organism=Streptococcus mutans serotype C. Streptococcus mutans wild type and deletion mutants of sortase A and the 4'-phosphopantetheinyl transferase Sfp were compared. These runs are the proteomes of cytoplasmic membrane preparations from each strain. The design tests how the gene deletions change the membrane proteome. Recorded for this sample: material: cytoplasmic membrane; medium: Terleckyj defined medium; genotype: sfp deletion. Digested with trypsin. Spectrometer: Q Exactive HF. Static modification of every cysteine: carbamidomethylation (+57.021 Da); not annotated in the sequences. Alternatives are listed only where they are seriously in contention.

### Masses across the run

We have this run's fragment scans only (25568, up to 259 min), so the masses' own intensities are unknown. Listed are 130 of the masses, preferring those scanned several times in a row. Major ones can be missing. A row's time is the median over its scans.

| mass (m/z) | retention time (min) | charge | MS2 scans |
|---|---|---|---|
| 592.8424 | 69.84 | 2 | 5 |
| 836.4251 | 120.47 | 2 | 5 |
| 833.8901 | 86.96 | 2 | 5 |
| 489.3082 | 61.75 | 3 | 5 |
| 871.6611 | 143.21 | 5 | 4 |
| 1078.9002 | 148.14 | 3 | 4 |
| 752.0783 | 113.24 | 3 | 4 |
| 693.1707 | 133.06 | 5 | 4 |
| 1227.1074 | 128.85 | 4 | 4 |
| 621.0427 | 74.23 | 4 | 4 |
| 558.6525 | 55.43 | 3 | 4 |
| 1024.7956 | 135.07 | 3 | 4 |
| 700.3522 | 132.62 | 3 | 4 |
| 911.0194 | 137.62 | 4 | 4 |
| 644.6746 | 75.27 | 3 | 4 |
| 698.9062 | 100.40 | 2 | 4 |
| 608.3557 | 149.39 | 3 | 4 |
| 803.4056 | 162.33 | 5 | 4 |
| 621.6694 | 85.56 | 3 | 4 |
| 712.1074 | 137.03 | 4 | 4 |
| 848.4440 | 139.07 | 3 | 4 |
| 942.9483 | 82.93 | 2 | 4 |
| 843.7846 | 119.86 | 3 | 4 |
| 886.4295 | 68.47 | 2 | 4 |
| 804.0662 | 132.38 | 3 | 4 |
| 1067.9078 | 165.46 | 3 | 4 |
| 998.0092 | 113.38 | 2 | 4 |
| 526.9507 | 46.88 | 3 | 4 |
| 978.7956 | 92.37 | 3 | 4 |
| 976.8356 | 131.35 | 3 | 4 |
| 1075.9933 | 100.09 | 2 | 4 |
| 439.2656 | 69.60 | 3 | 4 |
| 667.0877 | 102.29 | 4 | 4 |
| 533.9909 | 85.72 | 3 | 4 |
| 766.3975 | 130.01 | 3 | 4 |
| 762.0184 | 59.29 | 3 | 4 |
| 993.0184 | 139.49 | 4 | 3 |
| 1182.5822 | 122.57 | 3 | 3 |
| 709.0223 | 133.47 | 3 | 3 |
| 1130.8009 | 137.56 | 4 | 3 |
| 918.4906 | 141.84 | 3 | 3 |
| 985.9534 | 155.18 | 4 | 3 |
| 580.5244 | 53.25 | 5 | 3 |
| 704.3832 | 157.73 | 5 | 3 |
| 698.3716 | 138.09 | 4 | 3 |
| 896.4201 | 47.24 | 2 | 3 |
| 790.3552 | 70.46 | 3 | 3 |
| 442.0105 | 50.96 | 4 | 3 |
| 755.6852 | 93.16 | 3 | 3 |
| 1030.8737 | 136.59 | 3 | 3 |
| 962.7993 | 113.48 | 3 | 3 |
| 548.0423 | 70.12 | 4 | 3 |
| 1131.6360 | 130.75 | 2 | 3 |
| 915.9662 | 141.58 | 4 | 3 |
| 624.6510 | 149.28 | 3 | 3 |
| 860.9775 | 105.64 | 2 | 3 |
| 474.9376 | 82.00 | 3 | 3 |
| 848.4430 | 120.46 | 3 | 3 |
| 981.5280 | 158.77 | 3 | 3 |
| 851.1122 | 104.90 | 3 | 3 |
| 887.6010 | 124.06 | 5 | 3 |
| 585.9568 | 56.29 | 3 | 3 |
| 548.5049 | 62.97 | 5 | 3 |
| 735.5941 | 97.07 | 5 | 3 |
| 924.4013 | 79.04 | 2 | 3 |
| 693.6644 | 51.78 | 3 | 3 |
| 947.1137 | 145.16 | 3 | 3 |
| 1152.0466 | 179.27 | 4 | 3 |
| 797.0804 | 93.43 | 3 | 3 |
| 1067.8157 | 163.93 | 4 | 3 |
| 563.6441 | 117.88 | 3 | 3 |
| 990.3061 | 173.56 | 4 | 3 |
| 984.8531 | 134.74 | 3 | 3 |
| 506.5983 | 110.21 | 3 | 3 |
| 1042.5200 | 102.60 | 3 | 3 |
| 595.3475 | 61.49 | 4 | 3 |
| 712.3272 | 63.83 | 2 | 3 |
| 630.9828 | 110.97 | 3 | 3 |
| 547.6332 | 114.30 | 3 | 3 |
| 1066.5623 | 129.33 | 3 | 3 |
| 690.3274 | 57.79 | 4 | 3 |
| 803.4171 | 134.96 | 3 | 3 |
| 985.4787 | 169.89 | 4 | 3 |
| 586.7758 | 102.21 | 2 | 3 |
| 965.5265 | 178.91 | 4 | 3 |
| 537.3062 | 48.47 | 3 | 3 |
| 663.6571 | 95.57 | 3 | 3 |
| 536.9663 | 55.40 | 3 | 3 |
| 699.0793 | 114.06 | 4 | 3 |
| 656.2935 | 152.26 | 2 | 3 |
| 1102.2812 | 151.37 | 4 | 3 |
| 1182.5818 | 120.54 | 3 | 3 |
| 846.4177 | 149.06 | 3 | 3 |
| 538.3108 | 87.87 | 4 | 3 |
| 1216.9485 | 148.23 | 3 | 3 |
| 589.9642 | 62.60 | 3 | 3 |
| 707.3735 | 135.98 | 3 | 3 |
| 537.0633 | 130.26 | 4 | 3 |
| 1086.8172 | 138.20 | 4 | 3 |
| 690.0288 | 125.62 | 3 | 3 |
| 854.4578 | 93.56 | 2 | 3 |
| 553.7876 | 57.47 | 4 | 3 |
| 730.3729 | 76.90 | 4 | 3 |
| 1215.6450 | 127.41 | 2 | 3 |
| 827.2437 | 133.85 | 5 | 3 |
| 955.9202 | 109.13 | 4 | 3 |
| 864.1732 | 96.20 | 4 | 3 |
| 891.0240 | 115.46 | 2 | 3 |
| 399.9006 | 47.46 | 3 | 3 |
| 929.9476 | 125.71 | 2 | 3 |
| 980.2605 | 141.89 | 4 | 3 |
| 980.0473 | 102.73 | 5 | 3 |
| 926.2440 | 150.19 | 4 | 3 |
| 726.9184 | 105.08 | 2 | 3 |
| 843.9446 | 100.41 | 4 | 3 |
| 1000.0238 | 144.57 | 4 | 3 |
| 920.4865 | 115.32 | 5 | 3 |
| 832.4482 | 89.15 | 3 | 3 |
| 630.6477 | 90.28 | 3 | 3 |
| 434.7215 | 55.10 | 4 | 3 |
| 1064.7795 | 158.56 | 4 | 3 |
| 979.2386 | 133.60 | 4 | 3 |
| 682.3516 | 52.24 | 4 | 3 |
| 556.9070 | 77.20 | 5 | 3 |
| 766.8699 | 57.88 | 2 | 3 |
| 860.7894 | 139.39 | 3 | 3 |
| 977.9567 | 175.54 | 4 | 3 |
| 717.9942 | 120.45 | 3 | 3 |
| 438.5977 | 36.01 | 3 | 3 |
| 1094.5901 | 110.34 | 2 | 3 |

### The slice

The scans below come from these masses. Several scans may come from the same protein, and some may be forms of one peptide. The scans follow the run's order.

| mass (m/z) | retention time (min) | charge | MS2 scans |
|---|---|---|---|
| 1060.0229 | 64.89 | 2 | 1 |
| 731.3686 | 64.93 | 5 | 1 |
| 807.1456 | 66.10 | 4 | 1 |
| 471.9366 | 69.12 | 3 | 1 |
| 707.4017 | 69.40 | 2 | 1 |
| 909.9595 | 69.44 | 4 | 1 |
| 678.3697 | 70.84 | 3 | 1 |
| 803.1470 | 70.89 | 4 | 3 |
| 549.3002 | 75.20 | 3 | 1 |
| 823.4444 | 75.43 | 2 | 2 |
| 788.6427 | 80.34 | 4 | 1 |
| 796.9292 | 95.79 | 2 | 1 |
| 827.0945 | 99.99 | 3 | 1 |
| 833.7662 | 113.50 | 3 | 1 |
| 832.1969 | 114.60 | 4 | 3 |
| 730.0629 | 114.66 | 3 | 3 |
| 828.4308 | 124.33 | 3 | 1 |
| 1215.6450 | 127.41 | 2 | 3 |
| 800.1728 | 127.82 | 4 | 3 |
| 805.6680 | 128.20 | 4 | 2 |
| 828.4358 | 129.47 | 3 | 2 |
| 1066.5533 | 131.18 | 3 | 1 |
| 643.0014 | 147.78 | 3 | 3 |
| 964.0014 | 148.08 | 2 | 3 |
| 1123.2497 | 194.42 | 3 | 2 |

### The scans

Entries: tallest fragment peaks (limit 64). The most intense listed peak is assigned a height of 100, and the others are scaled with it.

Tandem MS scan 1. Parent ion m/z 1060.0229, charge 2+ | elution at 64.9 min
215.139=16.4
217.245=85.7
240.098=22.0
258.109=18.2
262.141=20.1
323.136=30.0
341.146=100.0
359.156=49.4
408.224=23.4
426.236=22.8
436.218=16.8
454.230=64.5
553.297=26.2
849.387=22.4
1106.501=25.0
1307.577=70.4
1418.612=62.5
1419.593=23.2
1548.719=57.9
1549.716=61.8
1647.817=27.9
Hits:
- EQTIVIQSNSGLTDEEIDK (90%)
Source protein: Chaperone protein DnaK (dnaK, O06942)
Peak annotations:
215.139	internal TI
240.098	b2-H2O
258.109	b2
262.141	y2
341.146	b3-H2O
359.156	b3
454.230	b4-H2O
553.297	b5-H2O
849.387	y7
1106.501	y10
1307.577	y12
1418.612	y13-NH3
1548.719	y14
1549.716	y14 iso1
1647.817	y15

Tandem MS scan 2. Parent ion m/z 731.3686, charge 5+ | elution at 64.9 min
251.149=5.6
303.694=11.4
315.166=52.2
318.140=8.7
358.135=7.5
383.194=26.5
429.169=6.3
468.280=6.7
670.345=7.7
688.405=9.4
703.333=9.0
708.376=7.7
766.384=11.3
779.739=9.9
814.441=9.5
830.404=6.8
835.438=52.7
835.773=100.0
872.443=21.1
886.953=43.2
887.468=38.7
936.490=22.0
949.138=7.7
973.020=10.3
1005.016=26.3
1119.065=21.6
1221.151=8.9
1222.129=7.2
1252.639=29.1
Hits:
- SQVFSTAADNQPAVDIHVLQGERPM(+15.99)AADNKTLGR (90%)
Source protein: Chaperone protein DnaK (dnaK, O06942)
Peak annotations:
251.149	internal IH
315.166	b3
358.135	internal DNQ
429.169	internal ADNQ
670.345	y18³⁺
688.405	y6
703.333	b7-H2O
766.384	y14²⁺
830.404	y15²⁺
835.438	y23³⁺
835.773	y23³⁺ iso1
886.953	y16²⁺
936.490	y17²⁺
973.020	y18-CH4SO²⁺
1005.016	y18²⁺
1119.065	y20²⁺
1252.639	y23²⁺

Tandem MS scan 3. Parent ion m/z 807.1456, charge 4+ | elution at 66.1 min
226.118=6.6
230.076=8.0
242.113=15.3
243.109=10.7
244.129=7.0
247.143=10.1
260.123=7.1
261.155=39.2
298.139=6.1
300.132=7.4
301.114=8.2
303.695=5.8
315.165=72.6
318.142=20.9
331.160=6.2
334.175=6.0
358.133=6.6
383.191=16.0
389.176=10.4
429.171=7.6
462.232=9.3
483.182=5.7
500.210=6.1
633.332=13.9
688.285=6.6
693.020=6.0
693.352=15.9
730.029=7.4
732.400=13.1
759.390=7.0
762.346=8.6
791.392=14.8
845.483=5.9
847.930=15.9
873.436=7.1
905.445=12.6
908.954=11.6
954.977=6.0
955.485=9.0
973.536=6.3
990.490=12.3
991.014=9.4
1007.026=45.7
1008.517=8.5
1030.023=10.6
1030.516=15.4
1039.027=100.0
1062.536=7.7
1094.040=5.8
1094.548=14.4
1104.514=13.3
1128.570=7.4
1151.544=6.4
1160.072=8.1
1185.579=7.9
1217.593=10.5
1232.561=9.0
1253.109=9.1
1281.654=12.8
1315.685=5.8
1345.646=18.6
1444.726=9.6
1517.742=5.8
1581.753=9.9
Relative to scan 2, this peptide measures about 427.25 Da lighter. The peaks in common include scan 2's b3. Moved by the same mass, divided by the ion's charge: that scan's y6 to 261.155 (y2 here), y18²⁺ to 791.392 (y14²⁺ here), y20²⁺ to 905.445 (y16²⁺ here), y23²⁺ to 1039.027 (y19²⁺ here), y23³⁺ to 693.020 (y19³⁺ here).
Hits:
- SQVFSTAADNQPAVDIHVLQGERPM(+15.99)AADNK (99%)
Source protein: Chaperone protein DnaK (dnaK, O06942)
Peak annotations:
226.118	internal QP
230.076	internal DN
242.113	internal STA-H2O
243.109	internal NQ
244.129	y2-NH3
247.143	internal VF
260.123	internal STA
261.155	y2
298.139	b3-NH3
301.114	internal ADN
315.165	b3
331.160	internal STAA
334.175	internal VFS
358.133	internal DNQ
383.191	internal PAVD
429.171	internal ADNQ
462.232	b4
633.332	internal PAVDIH
693.020	y19³⁺
759.390	y14-CH4SO²⁺
762.346	y7
791.392	y14²⁺
847.930	y15²⁺
905.445	y16²⁺
954.977	y17²⁺
955.485	y17²⁺ iso1
990.490	y18²⁺
1007.026	y19-CH4SO²⁺
1030.023	y19-H2O²⁺
1030.516	y19-NH3²⁺
1039.027	y19²⁺
1094.040	y20-H2O²⁺
1094.548	y20-NH3²⁺
1104.514	y10
1151.544	y21-NH3²⁺
1160.072	y21²⁺
1217.593	y22²⁺
1232.561	y11
1253.109	y23²⁺
1281.654	y12-CH4SO
1345.646	y12
1444.726	y13
1581.753	y14

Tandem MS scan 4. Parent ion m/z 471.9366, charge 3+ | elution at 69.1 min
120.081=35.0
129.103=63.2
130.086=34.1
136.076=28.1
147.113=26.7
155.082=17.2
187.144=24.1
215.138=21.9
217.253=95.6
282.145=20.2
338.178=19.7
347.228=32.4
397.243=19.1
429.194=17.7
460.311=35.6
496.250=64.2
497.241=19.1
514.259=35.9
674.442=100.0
Hits:
- QAVTNPETILSIK (90%)
Source protein: Chaperone protein DnaK (dnaK, O06942)
Peak annotations:
129.103	y1-H2O
130.086	y1-NH3
147.113	y1
187.144	internal TI-CO
215.138	internal TI
282.145	b3-NH3
347.228	y3
460.311	y4
496.250	b5-H2O
514.259	b5
674.442	y6

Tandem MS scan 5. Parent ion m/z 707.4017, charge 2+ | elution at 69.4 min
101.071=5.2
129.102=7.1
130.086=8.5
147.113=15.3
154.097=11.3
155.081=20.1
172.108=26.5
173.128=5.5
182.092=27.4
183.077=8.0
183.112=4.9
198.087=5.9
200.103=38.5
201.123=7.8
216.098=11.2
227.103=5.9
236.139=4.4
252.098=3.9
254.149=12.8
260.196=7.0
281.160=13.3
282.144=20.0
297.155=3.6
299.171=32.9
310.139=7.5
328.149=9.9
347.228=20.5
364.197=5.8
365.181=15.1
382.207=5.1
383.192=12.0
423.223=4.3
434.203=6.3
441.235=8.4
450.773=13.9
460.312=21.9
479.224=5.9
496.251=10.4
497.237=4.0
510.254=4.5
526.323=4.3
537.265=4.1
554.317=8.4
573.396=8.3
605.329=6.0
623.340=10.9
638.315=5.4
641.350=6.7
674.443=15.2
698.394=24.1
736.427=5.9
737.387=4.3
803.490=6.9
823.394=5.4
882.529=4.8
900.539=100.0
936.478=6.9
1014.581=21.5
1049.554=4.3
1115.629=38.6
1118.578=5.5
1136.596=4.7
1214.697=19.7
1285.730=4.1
Same neutral mass as scan 4, in a different charge state and at about the same time. Shared peaks include that scan's y1, y3, y4 and y6.
Hits:
- QAVTNPETILSIK (99%)
Source protein: Chaperone protein DnaK (dnaK, O06942)
Peak annotations:
101.071	a1
129.102	y1-H2O
130.086	y1-NH3
147.113	y1
172.108	a2
173.128	internal VT-CO
182.092	b2-H2O
183.077	b2-NH3
183.112	internal VT-H2O
198.087	internal TN-H2O
200.103	b2
201.123	internal VT
216.098	internal TN
227.103	internal PE
260.196	y2
281.160	b3-H2O
282.144	b3-NH3
299.171	b3
310.139	internal PET-H2O
328.149	internal PET
347.228	y3
382.207	b4-H2O
383.192	b4-NH3
441.235	internal PETI
450.773	y8²⁺
460.312	y4
496.251	b5-H2O
497.237	b5-NH3
554.317	internal PETIL
573.396	y5
641.350	internal PETILS
674.443	y6
698.394	prec-H2O²⁺
803.490	y7
823.394	b8-H2O
882.529	y8-H2O
900.539	y8
936.478	b9-H2O
1014.581	y9
1049.554	b10-H2O
1115.629	y10
1136.596	b11-H2O
1214.697	y11
1285.730	y12

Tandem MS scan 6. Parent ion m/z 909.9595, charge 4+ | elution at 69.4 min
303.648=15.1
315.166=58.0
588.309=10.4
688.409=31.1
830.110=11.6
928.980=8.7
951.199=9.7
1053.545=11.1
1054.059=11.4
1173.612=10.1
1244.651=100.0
Compared with scan 2, the neutral mass is about 16.00 Da lighter. The peaks in common include that scan's b3 and y6. Shifted by that mass, divided by the ion's charge: scan 2's y23²⁺ to 1244.651, y23³⁺ to 830.110.
Hits:
- SQVFSTAADNQPAVDIHVLQGERPMAADNKTLGR (60%)
Source protein: Chaperone protein DnaK (dnaK, O06942), if the peptide is right
Peak annotations:
315.166	b3
688.409	y6
830.110	y23³⁺
1053.545	y19²⁺
1173.612	y11
1244.651	y23²⁺

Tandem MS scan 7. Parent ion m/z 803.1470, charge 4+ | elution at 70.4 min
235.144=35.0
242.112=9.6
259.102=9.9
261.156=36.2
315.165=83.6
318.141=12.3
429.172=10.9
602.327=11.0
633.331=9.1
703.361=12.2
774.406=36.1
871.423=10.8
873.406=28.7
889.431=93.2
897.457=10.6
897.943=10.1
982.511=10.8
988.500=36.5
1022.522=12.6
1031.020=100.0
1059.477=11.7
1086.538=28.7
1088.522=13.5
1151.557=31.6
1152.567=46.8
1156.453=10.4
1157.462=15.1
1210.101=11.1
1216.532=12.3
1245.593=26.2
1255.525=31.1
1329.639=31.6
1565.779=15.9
Relative to scan 3, this peptide measures about 15.99 Da lighter. The peaks in common include scan 3's b3 and y2. Moved by the same mass, divided by the ion's charge: that scan's y10 to 1088.522, y12 to 1329.639, y14 to 1565.779, y16²⁺ to 897.457, y18²⁺ to 982.511.
Hits:
- SQVFSTAADNQPAVDIHVLQGERPMAADNK (90%)
Source protein: Chaperone protein DnaK (dnaK, O06942)
Peak annotations:
261.156	y2
315.165	b3
429.172	internal ADNQ
633.331	internal PAVDIH
774.406	y14-H2O²⁺
897.457	y16²⁺
982.511	y18²⁺
988.500	b19-H2O²⁺
1022.522	y19-NH3²⁺
1031.020	y19²⁺
1086.538	y20-NH3²⁺
1088.522	y10
1329.639	y12
1565.779	y14

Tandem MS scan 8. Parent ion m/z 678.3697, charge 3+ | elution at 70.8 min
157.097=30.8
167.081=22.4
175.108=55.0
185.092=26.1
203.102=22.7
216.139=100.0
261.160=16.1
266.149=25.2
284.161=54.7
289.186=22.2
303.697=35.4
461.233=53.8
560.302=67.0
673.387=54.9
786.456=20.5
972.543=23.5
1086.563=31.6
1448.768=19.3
Hits:
- TTPSVVSFKNGEIIVGDAAK (90%)
Source protein: Chaperone protein DnaK (dnaK, O06942)
Peak annotations:
157.097	internal VG
175.108	a2
185.092	b2-H2O
203.102	b2
266.149	internal PSV-H2O
284.161	internal PSV
289.186	y3
461.233	y5
560.302	y6
673.387	y7
1448.768	y14

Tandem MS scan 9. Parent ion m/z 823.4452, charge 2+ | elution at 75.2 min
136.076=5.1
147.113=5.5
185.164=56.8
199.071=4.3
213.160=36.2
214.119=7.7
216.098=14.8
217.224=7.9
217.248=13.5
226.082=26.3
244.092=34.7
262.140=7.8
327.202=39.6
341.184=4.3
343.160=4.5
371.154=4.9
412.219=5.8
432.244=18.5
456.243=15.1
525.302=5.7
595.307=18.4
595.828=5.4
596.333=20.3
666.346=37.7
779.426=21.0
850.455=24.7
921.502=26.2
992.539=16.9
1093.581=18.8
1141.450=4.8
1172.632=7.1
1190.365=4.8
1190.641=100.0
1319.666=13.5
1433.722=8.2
Hits:
- IVNEPTAAALAYGLDK (99%)
Source protein: Chaperone protein DnaK (dnaK, O06942)
Peak annotations:
136.076	imm Y
147.113	y1
185.164	a2
213.160	b2
214.119	internal VN
216.098	internal NE-CO
226.082	internal NE-H2O
244.092	internal NE
262.140	y2
327.202	b3
341.184	internal PTAA
343.160	internal VNE
412.219	internal PTAAA
432.244	y4
456.243	b4
525.302	internal PTAAAL
595.307	y5
595.828	y12²⁺
666.346	y6
779.426	y7
850.455	y8
921.502	y9
992.539	y10
1093.581	y11
1172.632	y12-H2O
1190.641	y12
1319.666	y13
1433.722	y14

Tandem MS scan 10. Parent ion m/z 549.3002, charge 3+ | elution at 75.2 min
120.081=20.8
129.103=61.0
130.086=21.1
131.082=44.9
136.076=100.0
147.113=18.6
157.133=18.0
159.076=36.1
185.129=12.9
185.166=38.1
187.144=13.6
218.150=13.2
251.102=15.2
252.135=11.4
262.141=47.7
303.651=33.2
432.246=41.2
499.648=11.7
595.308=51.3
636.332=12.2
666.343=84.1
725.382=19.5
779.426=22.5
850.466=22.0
The same neutral mass as scan 9, in a different charge state and at about the same time. The peaks in common include that scan's y1, y2, y4, y5, y6, y7 and y8.
Hits:
- IVNEPTAAALAYGLDK (99%)
Source protein: Chaperone protein DnaK (dnaK, O06942)
Peak annotations:
129.103	y1-H2O
130.086	y1-NH3
136.076	imm Y
147.113	y1
157.133	internal AL-CO
185.129	internal AL
185.166	a2
262.141	y2
432.246	y4
595.308	y5
636.332	b6-H2O
666.343	y6
725.382	b7
779.426	y7
850.466	y8

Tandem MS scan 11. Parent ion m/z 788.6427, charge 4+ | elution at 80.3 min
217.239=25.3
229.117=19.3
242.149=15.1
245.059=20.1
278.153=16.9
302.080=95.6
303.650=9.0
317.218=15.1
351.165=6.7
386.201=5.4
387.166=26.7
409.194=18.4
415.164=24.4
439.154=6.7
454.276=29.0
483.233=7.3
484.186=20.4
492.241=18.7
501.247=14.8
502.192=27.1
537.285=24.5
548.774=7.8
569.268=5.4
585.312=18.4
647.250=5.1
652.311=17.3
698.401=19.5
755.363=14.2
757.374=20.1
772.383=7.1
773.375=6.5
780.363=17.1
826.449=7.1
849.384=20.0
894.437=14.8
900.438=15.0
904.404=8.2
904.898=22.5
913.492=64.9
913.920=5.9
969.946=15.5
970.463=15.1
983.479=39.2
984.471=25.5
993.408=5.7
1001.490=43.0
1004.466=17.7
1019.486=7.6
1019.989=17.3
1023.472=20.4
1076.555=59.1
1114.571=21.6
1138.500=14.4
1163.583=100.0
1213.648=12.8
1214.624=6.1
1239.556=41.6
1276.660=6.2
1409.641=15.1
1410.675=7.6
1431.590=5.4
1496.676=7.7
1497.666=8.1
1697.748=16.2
Hits:
- DLGTQKEQTIVIQSNSGLTDEEIDKMMK (99%)
Source protein: Chaperone protein DnaK (dnaK, O06942)
Peak annotations:
229.117	b2
242.149	internal IQ
278.153	y2
386.201	internal QKE
409.194	y3
492.241	b9-H2O²⁺
501.247	b9²⁺
537.285	y4
548.774	b10-H2O²⁺
652.311	y5
755.363	b7-NH3
772.383	b7
849.384	y15²⁺
894.437	y7
900.438	b8
904.404	y16-H2O²⁺
904.898	y16-NH3²⁺
969.946	y17²⁺
983.479	b9-H2O
984.471	b9-NH3
1001.490	b9
1019.486	y18²⁺
1019.989	y18²⁺ iso1
1023.472	y8
1114.571	b10
1138.500	y9
1213.648	b11
1239.556	y10
1409.641	y12
1496.676	y13
1697.748	y15

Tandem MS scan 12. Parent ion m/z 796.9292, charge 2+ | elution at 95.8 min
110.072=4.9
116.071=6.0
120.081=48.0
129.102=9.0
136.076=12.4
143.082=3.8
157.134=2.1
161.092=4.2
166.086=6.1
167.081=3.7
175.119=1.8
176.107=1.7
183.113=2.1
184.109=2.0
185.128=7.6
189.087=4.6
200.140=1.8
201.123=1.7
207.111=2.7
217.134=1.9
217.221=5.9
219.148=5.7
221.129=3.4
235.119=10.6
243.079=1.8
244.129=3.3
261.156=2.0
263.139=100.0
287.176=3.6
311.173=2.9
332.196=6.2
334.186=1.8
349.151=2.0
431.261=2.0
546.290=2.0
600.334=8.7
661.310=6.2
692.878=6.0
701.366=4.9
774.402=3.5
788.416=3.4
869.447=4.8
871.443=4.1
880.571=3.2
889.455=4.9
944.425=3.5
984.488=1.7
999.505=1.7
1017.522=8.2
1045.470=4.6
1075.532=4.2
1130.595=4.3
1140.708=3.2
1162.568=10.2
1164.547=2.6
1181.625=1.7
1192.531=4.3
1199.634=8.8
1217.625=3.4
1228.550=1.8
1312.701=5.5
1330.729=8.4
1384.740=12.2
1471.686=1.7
Hits:
- KDLSGVTSTQISLPF (99%)
Source protein: Chaperone protein DnaK (dnaK, O06942)
Peak annotations:
120.081	imm F
161.092	internal TS-CO
166.086	y1
183.113	internal LS-H2O
189.087	internal TS
201.123	internal LS
244.129	b2
263.139	y2
600.334	b6
788.416	b8
871.443	b9-H2O
889.455	b9
999.505	b10-H2O
1017.522	b10
1130.595	b11
1199.634	b12-H2O
1217.625	b12
1312.701	b13-H2O
1330.729	b13

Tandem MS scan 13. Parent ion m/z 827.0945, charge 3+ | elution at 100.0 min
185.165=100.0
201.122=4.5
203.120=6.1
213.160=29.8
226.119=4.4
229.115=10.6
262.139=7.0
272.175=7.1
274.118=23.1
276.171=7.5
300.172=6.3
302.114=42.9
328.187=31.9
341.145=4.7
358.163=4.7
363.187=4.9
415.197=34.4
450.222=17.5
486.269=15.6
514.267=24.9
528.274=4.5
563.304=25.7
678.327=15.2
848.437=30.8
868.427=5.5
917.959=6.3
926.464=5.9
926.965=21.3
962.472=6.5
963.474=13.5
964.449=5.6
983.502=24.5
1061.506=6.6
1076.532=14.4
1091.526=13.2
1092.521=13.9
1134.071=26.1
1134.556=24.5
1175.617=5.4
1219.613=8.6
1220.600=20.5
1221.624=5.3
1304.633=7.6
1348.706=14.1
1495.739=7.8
Hits:
- VIDWLVEEFKKEN(+0.98)GIDLSTDK (80%)
Source protein: Chaperone protein DnaK (dnaK, O06942), if the peptide is right
Peak annotations:
185.165	a2
201.122	internal LS
213.160	b2
262.139	y2
272.175	internal WL-CO
274.118	internal DW-CO
276.171	internal FK
300.172	internal WL
302.114	internal DW
328.187	b3
358.163	internal VEE
363.187	y3
415.197	internal IDW
450.222	y4
486.269	a4
514.267	b4
563.304	y5
678.327	y6
848.437	y8
868.427	y15-H2O²⁺
917.959	y16-H2O²⁺
926.965	y16²⁺
963.474	y9
983.502	y17²⁺
1076.532	y18²⁺
1092.521	y10
1134.071	y19²⁺
1220.600	y11
1348.706	y12
1495.739	y13

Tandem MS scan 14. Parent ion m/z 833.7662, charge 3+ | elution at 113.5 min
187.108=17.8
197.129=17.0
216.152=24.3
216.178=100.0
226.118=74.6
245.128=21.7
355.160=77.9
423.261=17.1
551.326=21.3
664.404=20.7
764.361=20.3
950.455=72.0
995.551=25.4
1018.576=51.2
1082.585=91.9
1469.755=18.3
Hits:
- VSANGKEYTPQEISAM(+15.99)ILQYLK (90%)
Source protein: Chaperone protein DnaK (dnaK, O06942)
Peak annotations:
187.108	b2
226.118	internal PQ
355.160	b4-NH3
423.261	y3
551.326	y4
664.404	y5
950.455	b9
995.551	y8
1082.585	y9

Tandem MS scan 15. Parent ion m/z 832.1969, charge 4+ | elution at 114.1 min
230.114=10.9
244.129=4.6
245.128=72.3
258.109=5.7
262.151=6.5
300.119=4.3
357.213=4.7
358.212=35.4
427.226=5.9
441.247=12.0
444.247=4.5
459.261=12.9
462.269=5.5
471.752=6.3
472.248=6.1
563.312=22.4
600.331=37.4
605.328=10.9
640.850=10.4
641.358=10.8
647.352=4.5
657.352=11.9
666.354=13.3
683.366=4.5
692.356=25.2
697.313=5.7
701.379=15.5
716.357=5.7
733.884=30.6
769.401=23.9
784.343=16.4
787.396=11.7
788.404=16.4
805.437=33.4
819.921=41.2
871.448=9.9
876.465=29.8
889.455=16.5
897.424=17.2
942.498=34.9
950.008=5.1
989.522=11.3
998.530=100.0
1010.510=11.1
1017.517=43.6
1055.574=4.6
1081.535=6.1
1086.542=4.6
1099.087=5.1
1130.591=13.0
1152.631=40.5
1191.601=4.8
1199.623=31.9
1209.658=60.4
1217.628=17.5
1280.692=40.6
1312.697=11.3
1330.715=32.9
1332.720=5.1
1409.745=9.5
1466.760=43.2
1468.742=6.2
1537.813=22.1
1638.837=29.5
Compared with scan 12, the neutral mass is about 1732.91 Da heavier. The peaks in common include scan 12's b2, b6, b8, b9, b10, b11, b12 and b13.
Hits:
- KDLSGVTSTQISLPFITAGEAGPLHLETSLSR (99%)
Source protein: Chaperone protein DnaK (dnaK, O06942)
Peak annotations:
230.114	internal TQ
244.129	b2
245.128	y2-NH3
258.109	internal AGE
262.151	y2
357.213	b3
358.212	y3-NH3
427.226	b4-NH3
444.247	b4
459.261	internal PFIT
462.269	y4
471.752	y8²⁺
563.312	y5
600.331	b6
605.328	y11²⁺
640.850	y12²⁺
657.352	b13-NH3²⁺
683.366	b7-H2O
692.356	y6
701.379	b7
733.884	y14²⁺
769.401	y15²⁺
788.404	b8
805.437	y7
819.921	y16²⁺
871.448	b9-H2O
876.465	y17²⁺
889.455	b9
942.498	y8
950.008	y18²⁺
989.522	y19-H2O²⁺
998.530	y19²⁺
1017.517	b10
1055.574	y9
1130.591	b11
1152.631	y10
1199.623	b12-H2O
1209.658	y11
1217.628	b12
1280.692	y12
1312.697	b13-H2O
1330.715	b13
1409.745	y13
1466.760	y14
1537.813	y15
1638.837	y16

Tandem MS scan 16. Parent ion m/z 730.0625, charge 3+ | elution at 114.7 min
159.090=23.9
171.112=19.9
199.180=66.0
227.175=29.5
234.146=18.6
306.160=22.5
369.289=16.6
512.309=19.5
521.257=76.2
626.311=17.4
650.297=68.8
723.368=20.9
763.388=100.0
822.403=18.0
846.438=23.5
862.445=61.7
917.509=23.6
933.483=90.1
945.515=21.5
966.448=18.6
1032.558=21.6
Hits:
- IIGIDLGTTNSAVAVLEGTESK (90%)
Source protein: Chaperone protein DnaK (dnaK, O06942)
Peak annotations:
171.112	internal IG
199.180	a2
227.175	b2
234.146	y2
512.309	b5
521.257	y5
650.297	y6
763.388	y7
862.445	y8
933.483	y9
1032.558	y10

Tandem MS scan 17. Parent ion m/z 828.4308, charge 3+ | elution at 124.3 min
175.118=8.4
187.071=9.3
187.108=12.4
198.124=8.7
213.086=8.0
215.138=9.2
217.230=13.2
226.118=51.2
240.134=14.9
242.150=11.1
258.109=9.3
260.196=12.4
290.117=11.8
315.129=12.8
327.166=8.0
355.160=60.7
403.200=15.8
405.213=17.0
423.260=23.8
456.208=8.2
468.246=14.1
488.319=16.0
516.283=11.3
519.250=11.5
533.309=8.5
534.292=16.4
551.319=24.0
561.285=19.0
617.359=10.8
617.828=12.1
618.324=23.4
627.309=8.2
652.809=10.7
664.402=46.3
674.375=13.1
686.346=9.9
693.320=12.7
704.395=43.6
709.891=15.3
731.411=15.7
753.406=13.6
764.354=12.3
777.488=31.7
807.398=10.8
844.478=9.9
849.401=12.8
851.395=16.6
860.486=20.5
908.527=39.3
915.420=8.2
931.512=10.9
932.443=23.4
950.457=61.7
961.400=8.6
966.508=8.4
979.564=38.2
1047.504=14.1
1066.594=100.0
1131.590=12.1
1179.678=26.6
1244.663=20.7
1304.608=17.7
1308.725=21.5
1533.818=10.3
Against scan 14, this peptide measures about 16.01 Da lighter. Shared peaks include that scan's b2, b9, y3, y4 and y5. Shifted by that mass: scan 14's y8 to 979.564, y9 to 1066.594.
Hits:
- VSANGKEYTPQEISAMILQYLK (99%)
Source protein: Chaperone protein DnaK (dnaK, O06942)
Peak annotations:
187.108	b2
198.124	internal PQ-CO
226.118	internal PQ
240.134	b3-H2O
242.150	internal LQ
258.109	internal QE
260.196	y2
290.117	internal SAM
327.166	internal TPQ
355.160	b4-NH3
403.200	internal ISAM
405.213	internal LQY
423.260	y3
456.208	internal TPQE
468.246	internal PQEI
533.309	y4-H2O
534.292	y4-NH3
551.319	y4
652.809	b12²⁺
664.402	y5
686.346	b7
709.891	y12-H2O²⁺
777.488	y6
908.527	y7
932.443	b9-H2O
950.457	b9
979.564	y8
1047.504	b10
1066.594	y9
1179.678	y10
1304.608	b12
1308.725	y11
Likely co-fragmented peptide: KSVRHPETGEIIASPDTLITEDMAHYIAEAGVSEVTIR [z=5] - y1 175.118, y4 488.319, y5 617.359, y6 704.395, y8 860.486

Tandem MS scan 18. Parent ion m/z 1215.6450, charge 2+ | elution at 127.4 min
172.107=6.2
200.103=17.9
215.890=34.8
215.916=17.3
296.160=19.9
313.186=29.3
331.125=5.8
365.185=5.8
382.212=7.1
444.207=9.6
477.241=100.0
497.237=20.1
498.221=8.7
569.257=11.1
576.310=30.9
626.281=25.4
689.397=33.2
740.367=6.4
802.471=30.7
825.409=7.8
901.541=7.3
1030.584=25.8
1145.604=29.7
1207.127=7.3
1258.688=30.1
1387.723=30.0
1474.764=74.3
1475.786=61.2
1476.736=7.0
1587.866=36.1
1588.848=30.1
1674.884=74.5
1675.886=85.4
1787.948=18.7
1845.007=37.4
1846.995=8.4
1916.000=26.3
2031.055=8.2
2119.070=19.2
Hits:
- QALSDAGLSLSEIDEVILVGGSTR (99%)
Source protein: Chaperone protein DnaK (dnaK, O06942)
Peak annotations:
172.107	a2
200.103	b2
296.160	b3-NH3
313.186	b3
331.125	internal SDAG
382.212	b4-H2O
477.241	y5
497.237	b5-H2O
498.221	b5-NH3
569.257	b6-NH3
576.310	y6
626.281	b7-NH3
689.397	y7
802.471	y8
825.409	b9-H2O
901.541	y9
1030.584	y10
1145.604	y11
1207.127	prec-NH3²⁺
1258.688	y12
1387.723	y13
1474.764	y14
1587.866	y15
1674.884	y16
1675.886	y16 iso1
1787.948	y17
1845.007	y18
1916.000	y19
2031.055	y20

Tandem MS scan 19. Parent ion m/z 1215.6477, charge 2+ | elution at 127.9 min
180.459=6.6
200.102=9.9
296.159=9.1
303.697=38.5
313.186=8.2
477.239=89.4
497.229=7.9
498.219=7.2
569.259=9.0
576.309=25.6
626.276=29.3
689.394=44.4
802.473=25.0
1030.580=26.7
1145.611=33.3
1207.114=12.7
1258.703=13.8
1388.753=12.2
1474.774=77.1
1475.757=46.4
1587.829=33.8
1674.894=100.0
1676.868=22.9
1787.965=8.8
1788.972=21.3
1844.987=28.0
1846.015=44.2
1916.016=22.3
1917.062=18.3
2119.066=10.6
The same precursor as scan 18. The peaks in common include that scan's y10, y11, y12, y14, y16, y17, y18 and y19.
Hits:
- QALSDAGLSLSEIDEVILVGGSTR (90%)
Source protein: Chaperone protein DnaK (dnaK, O06942)
Peak annotations:
200.102	b2
296.159	b3-NH3
313.186	b3
477.239	y5
497.229	b5-H2O
498.219	b5-NH3
569.259	b6-NH3
576.309	y6
626.276	b7-NH3
689.394	y7
802.473	y8
1030.580	y10
1145.611	y11
1207.114	prec-NH3²⁺
1258.703	y12
1474.774	y14
1587.829	y15
1674.894	y16
1787.965	y17
1844.987	y18
1916.016	y19

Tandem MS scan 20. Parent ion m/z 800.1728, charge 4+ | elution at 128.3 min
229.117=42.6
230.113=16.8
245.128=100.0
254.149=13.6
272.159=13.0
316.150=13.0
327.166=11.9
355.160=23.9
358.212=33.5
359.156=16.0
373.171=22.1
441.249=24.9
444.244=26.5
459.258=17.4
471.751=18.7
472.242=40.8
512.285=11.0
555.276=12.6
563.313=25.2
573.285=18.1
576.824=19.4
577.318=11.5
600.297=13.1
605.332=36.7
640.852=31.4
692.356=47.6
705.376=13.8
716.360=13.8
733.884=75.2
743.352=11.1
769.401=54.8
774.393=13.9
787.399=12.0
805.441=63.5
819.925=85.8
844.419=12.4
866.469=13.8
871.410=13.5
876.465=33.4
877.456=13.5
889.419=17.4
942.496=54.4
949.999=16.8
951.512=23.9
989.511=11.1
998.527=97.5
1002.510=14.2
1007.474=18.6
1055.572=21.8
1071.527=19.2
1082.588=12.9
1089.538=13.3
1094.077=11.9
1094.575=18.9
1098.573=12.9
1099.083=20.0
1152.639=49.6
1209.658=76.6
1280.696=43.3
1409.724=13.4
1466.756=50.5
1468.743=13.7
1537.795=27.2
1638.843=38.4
Relative to scan 15, the neutral mass is about 128.10 Da lighter. Shared peaks include scan 15's y14²⁺, y15, y15²⁺, y16, y16²⁺, y17²⁺, y18²⁺ and y19²⁺. Moved by the same mass: scan 15's b3 to 229.117 (b2 here), b4 to 316.150 (b3 here), b6 to 472.242 (b5 here), b7 to 573.285 (b6 here), b10 to 889.419 (b9 here).
Hits:
- DLSGVTSTQISLPFITAGEAGPLHLETSLSR (99%)
Source protein: Chaperone protein DnaK (dnaK, O06942)
Peak annotations:
229.117	b2
230.113	internal TQ
245.128	y2-NH3
316.150	b3
355.160	b4-H2O
358.212	y3-NH3
359.156	internal TAGE
373.171	b4
444.244	a5
459.258	internal PFIT
471.751	y8²⁺
472.242	b5
555.276	b6-H2O
563.313	y5
573.285	b6
576.824	y10²⁺
605.332	y11²⁺
640.852	y12²⁺
692.356	y6
705.376	y13²⁺
733.884	y14²⁺
743.352	b8-H2O
769.401	y15²⁺
805.441	y7
819.925	y16²⁺
871.410	b9-H2O
876.465	y17²⁺
889.419	b9
942.496	y8
949.999	y18²⁺
989.511	y19-H2O²⁺
998.527	y19²⁺
1002.510	b10
1055.572	y9
1071.527	b11-H2O
1089.538	b11
1098.573	y21²⁺
1099.083	y21²⁺ iso1
1152.639	y10
1209.658	y11
1280.696	y12
1409.724	y13
1466.756	y14
1537.795	y15
1638.843	y16

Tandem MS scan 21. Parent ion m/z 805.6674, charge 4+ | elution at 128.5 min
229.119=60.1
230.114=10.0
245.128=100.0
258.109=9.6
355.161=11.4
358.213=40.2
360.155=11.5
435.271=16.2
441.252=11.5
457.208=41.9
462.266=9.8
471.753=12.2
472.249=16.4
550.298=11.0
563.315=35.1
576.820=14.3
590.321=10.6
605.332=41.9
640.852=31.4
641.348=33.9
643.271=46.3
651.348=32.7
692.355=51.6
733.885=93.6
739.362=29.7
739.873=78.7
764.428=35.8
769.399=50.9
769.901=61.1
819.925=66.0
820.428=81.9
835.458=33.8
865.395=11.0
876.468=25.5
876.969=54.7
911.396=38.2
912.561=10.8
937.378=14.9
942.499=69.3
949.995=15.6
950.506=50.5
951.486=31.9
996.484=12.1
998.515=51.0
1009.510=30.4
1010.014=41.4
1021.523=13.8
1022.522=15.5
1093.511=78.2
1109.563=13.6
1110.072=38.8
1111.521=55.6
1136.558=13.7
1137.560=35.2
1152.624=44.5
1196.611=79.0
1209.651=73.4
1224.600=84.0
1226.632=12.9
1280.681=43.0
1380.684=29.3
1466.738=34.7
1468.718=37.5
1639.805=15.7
Hits: none found

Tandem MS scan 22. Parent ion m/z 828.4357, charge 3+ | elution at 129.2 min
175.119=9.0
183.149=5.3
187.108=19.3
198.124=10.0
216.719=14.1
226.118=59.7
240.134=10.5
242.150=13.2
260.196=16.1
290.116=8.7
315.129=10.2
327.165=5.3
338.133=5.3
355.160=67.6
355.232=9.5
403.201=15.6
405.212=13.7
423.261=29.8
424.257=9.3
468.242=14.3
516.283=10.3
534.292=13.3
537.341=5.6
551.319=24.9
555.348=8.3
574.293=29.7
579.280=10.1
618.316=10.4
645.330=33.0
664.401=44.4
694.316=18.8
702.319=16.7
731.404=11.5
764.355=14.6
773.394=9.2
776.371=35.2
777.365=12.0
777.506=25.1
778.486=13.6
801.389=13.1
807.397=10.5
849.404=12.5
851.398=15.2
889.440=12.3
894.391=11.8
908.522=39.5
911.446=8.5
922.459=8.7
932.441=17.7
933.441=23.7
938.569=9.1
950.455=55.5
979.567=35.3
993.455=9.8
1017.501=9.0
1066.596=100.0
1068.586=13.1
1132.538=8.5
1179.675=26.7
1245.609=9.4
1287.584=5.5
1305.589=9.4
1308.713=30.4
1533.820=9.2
Same precursor as scan 17, but 5 min later. Recurring here: that scan's y3, y4, y5, y7, y8, y9, y10 and y11.
Hits:
- VSANGKEYTPQEISAMILQYLK (99%)
Source protein: Chaperone protein DnaK (dnaK, O06942)
Peak annotations:
187.108	b2
198.124	internal PQ-CO
226.118	internal PQ
240.134	b3-H2O
242.150	internal LQ
260.196	y2
290.116	internal SAM
327.165	internal TPQ
355.160	b4-NH3
355.232	internal ILQ
403.201	internal ISAM
405.212	internal LQY
423.261	y3
468.242	internal PQEI
534.292	y4-NH3
551.319	y4
579.280	b11-H2O²⁺
664.401	y5
849.404	b8
908.522	y7
922.459	a9
932.441	b9-H2O
933.441	b9-NH3
950.455	b9
979.567	y8
1066.596	y9
1179.675	y10
1287.584	b12-NH3
1308.713	y11
1533.820	y13

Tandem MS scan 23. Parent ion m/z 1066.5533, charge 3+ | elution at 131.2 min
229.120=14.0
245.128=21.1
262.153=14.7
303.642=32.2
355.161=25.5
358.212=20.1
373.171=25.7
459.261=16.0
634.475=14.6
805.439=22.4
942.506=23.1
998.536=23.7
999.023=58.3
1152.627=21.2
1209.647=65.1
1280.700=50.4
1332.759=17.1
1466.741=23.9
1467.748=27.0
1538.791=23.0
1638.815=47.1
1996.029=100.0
Same neutral mass as scan 20, in a different charge state, but 3 min later. Recurring here: scan 20's y7, y8, y10, y11, y12, y14, y16 and y19²⁺.
Hits:
- DLSGVTSTQISLPFITAGEAGPLHLETSLSR (90%)
Source protein: Chaperone protein DnaK (dnaK, O06942)
Peak annotations:
229.120	b2
245.128	y2-NH3
262.153	y2
355.161	b4-H2O
358.212	y3-NH3
373.171	b4
459.261	internal PFIT
805.439	y7
942.506	y8
998.536	y19²⁺
1152.627	y10
1209.647	y11
1280.700	y12
1466.741	y14
1467.748	y14 iso1
1638.815	y16
1996.029	y19

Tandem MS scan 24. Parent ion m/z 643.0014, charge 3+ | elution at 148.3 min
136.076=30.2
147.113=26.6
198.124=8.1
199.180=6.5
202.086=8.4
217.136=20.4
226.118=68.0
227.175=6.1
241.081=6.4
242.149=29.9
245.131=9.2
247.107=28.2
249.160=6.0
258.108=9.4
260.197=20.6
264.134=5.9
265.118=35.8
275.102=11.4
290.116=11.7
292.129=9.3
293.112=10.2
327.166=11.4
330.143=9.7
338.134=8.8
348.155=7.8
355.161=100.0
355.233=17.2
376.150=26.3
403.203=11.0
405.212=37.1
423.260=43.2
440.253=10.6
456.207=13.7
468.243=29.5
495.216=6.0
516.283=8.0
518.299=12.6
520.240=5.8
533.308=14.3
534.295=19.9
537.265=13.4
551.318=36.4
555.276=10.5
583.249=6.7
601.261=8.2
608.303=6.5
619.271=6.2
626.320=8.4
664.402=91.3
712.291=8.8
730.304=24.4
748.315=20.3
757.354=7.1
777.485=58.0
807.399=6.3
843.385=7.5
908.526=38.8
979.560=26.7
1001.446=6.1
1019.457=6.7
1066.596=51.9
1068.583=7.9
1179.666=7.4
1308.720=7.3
Relative to scan 17, this peptide measures about 556.29 Da lighter. Recurring here: scan 17's y3, y4, y5, y6, y7, y8, y9 and y11. Shifted by that mass: that scan's b12 to 748.315 (b6 here).
Hits:
- EYTPQEISAMILQYLK (99%)
Source protein: Chaperone protein DnaK (dnaK, O06942)
Peak annotations:
136.076	imm Y
147.113	y1
198.124	internal PQ-CO
199.180	internal IL-CO
217.136	internal MI-CO
226.118	internal PQ
227.175	internal IL
242.149	internal LQ
245.131	internal MI
258.108	internal QE
260.197	y2
264.134	internal QY-CO
265.118	a2
275.102	b2-H2O
290.116	internal SAM
292.129	internal QY
293.112	b2
327.166	internal TPQ
355.161	internal PQE
355.233	internal ILQ
376.150	b3-H2O
403.203	internal ISAM
405.212	internal LQY
423.260	y3
456.207	internal TPQE
468.243	internal PQEI
518.299	internal ILQY
533.308	y4-H2O
534.295	y4-NH3
551.318	y4
555.276	internal PQEIS
601.261	b5-H2O
619.271	b5
664.402	y5
730.304	b6-H2O
748.315	b6
777.485	y6
843.385	b7-H2O
908.526	y7
979.560	y8
1066.596	y9
1308.720	y11

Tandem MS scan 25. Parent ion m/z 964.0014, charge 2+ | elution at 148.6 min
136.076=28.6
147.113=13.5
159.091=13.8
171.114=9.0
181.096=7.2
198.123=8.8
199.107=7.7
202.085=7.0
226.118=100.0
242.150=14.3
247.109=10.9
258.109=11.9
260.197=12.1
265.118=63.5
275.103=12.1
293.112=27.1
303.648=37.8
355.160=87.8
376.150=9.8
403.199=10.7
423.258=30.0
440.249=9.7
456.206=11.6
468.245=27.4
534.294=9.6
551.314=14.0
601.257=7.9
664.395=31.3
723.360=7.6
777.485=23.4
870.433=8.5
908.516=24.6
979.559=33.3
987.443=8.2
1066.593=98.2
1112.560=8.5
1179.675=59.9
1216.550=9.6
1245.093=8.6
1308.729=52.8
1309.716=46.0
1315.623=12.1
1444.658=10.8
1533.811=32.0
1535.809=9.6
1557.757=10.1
The same neutral mass as scan 24, in a different charge state and at about the same time. Shared peaks include that scan's y3, y4, y5, y6, y7, y8, y9 and y11.
Hits:
- EYTPQEISAMILQYLK (99%)
Source protein: Chaperone protein DnaK (dnaK, O06942)
Peak annotations:
136.076	imm Y
147.113	y1
171.114	internal TP-CO
181.096	internal TP-H2O
198.123	internal PQ-CO
199.107	internal TP
226.118	internal PQ
242.150	internal LQ
258.109	internal QE
260.197	y2
265.118	a2
275.103	b2-H2O
293.112	b2
355.160	internal PQE
376.150	b3-H2O
403.199	internal ISAM
423.258	y3
456.206	internal TPQE
468.245	internal PQEI
534.294	y4-NH3
551.314	y4
601.257	b5-H2O
664.395	y5
777.485	y6
908.516	y7
979.559	y8
1066.593	y9
1179.675	y10
1308.729	y11
1533.811	y13

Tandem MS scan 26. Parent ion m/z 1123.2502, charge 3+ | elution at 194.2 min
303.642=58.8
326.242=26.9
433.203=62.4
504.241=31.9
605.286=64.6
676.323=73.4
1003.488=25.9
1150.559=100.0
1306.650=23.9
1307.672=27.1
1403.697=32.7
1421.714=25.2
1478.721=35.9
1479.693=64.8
Hits:
- ILVFDLGGGTFDVSILELGDGVFDVLATAGDNK (90%)
Source protein: Chaperone protein DnaK (dnaK, O06942)
Peak annotations:
326.242	b3
433.203	y4
504.241	y5
605.286	y6
676.323	y7
1003.488	y10
1150.559	y11
1306.650	y13
1403.697	b14-H2O
1421.714	b14
1478.721	y15

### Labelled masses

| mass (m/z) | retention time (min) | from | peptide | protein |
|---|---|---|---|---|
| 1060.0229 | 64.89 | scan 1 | EQTIVIQSNSGLTDEEIDK | dnaK |
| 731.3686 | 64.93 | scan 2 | SQVFSTAADNQPAVDIHVLQGERPM(+15.99)AADNKTLGR | dnaK |
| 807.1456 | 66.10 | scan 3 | SQVFSTAADNQPAVDIHVLQGERPM(+15.99)AADNK | dnaK |
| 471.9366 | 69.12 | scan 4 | QAVTNPETILSIK | dnaK |
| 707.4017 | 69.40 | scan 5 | QAVTNPETILSIK | dnaK |
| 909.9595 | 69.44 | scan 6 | SQVFSTAADNQPAVDIHVLQGERPMAADNKTLGR (uncertain) | dnaK, if the peptide is right |
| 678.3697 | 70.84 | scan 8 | TTPSVVSFKNGEIIVGDAAK | dnaK |
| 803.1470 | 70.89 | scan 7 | SQVFSTAADNQPAVDIHVLQGERPMAADNK | dnaK |
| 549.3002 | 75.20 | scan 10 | IVNEPTAAALAYGLDK | dnaK |
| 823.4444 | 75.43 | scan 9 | IVNEPTAAALAYGLDK | dnaK |
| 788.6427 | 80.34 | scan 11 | DLGTQKEQTIVIQSNSGLTDEEIDKMMK | dnaK |
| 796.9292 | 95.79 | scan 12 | KDLSGVTSTQISLPF | dnaK |
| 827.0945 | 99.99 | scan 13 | VIDWLVEEFKKEN(+0.98)GIDLSTDK (uncertain) | dnaK, if the peptide is right |
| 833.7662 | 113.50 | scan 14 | VSANGKEYTPQEISAM(+15.99)ILQYLK | dnaK |
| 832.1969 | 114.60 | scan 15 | KDLSGVTSTQISLPFITAGEAGPLHLETSLSR | dnaK |
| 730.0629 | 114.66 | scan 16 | IIGIDLGTTNSAVAVLEGTESK | dnaK |
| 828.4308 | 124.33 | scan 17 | VSANGKEYTPQEISAMILQYLK | dnaK |
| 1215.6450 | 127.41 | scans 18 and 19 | QALSDAGLSLSEIDEVILVGGSTR | dnaK |
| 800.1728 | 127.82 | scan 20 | DLSGVTSTQISLPFITAGEAGPLHLETSLSR | dnaK |
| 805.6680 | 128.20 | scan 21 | unlabelled | - |
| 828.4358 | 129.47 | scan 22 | VSANGKEYTPQEISAMILQYLK | dnaK |
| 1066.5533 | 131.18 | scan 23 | DLSGVTSTQISLPFITAGEAGPLHLETSLSR | dnaK |
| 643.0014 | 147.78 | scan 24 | EYTPQEISAMILQYLK | dnaK |
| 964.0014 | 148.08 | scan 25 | EYTPQEISAMILQYLK | dnaK |
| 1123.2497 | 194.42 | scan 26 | ILVFDLGGGTFDVSILELGDGVFDVLATAGDNK | dnaK |

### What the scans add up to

- Scans 1, 2, 3, 4, 5, 7, 8, 9, 10, 11, 12, 14, 15, 16, 17, 18, 19, 20, 22, 23, 24, 25 and 26: 15 peptides of Chaperone protein DnaK (dnaK, O06942). These scans cover residues 4-25, 35-54, 56-68, 77-98, 142-157, 164-196, 241-272, 292-315, 393-426 and 460-487 of its 612 residues. Scans 6 and 13 may belong here too.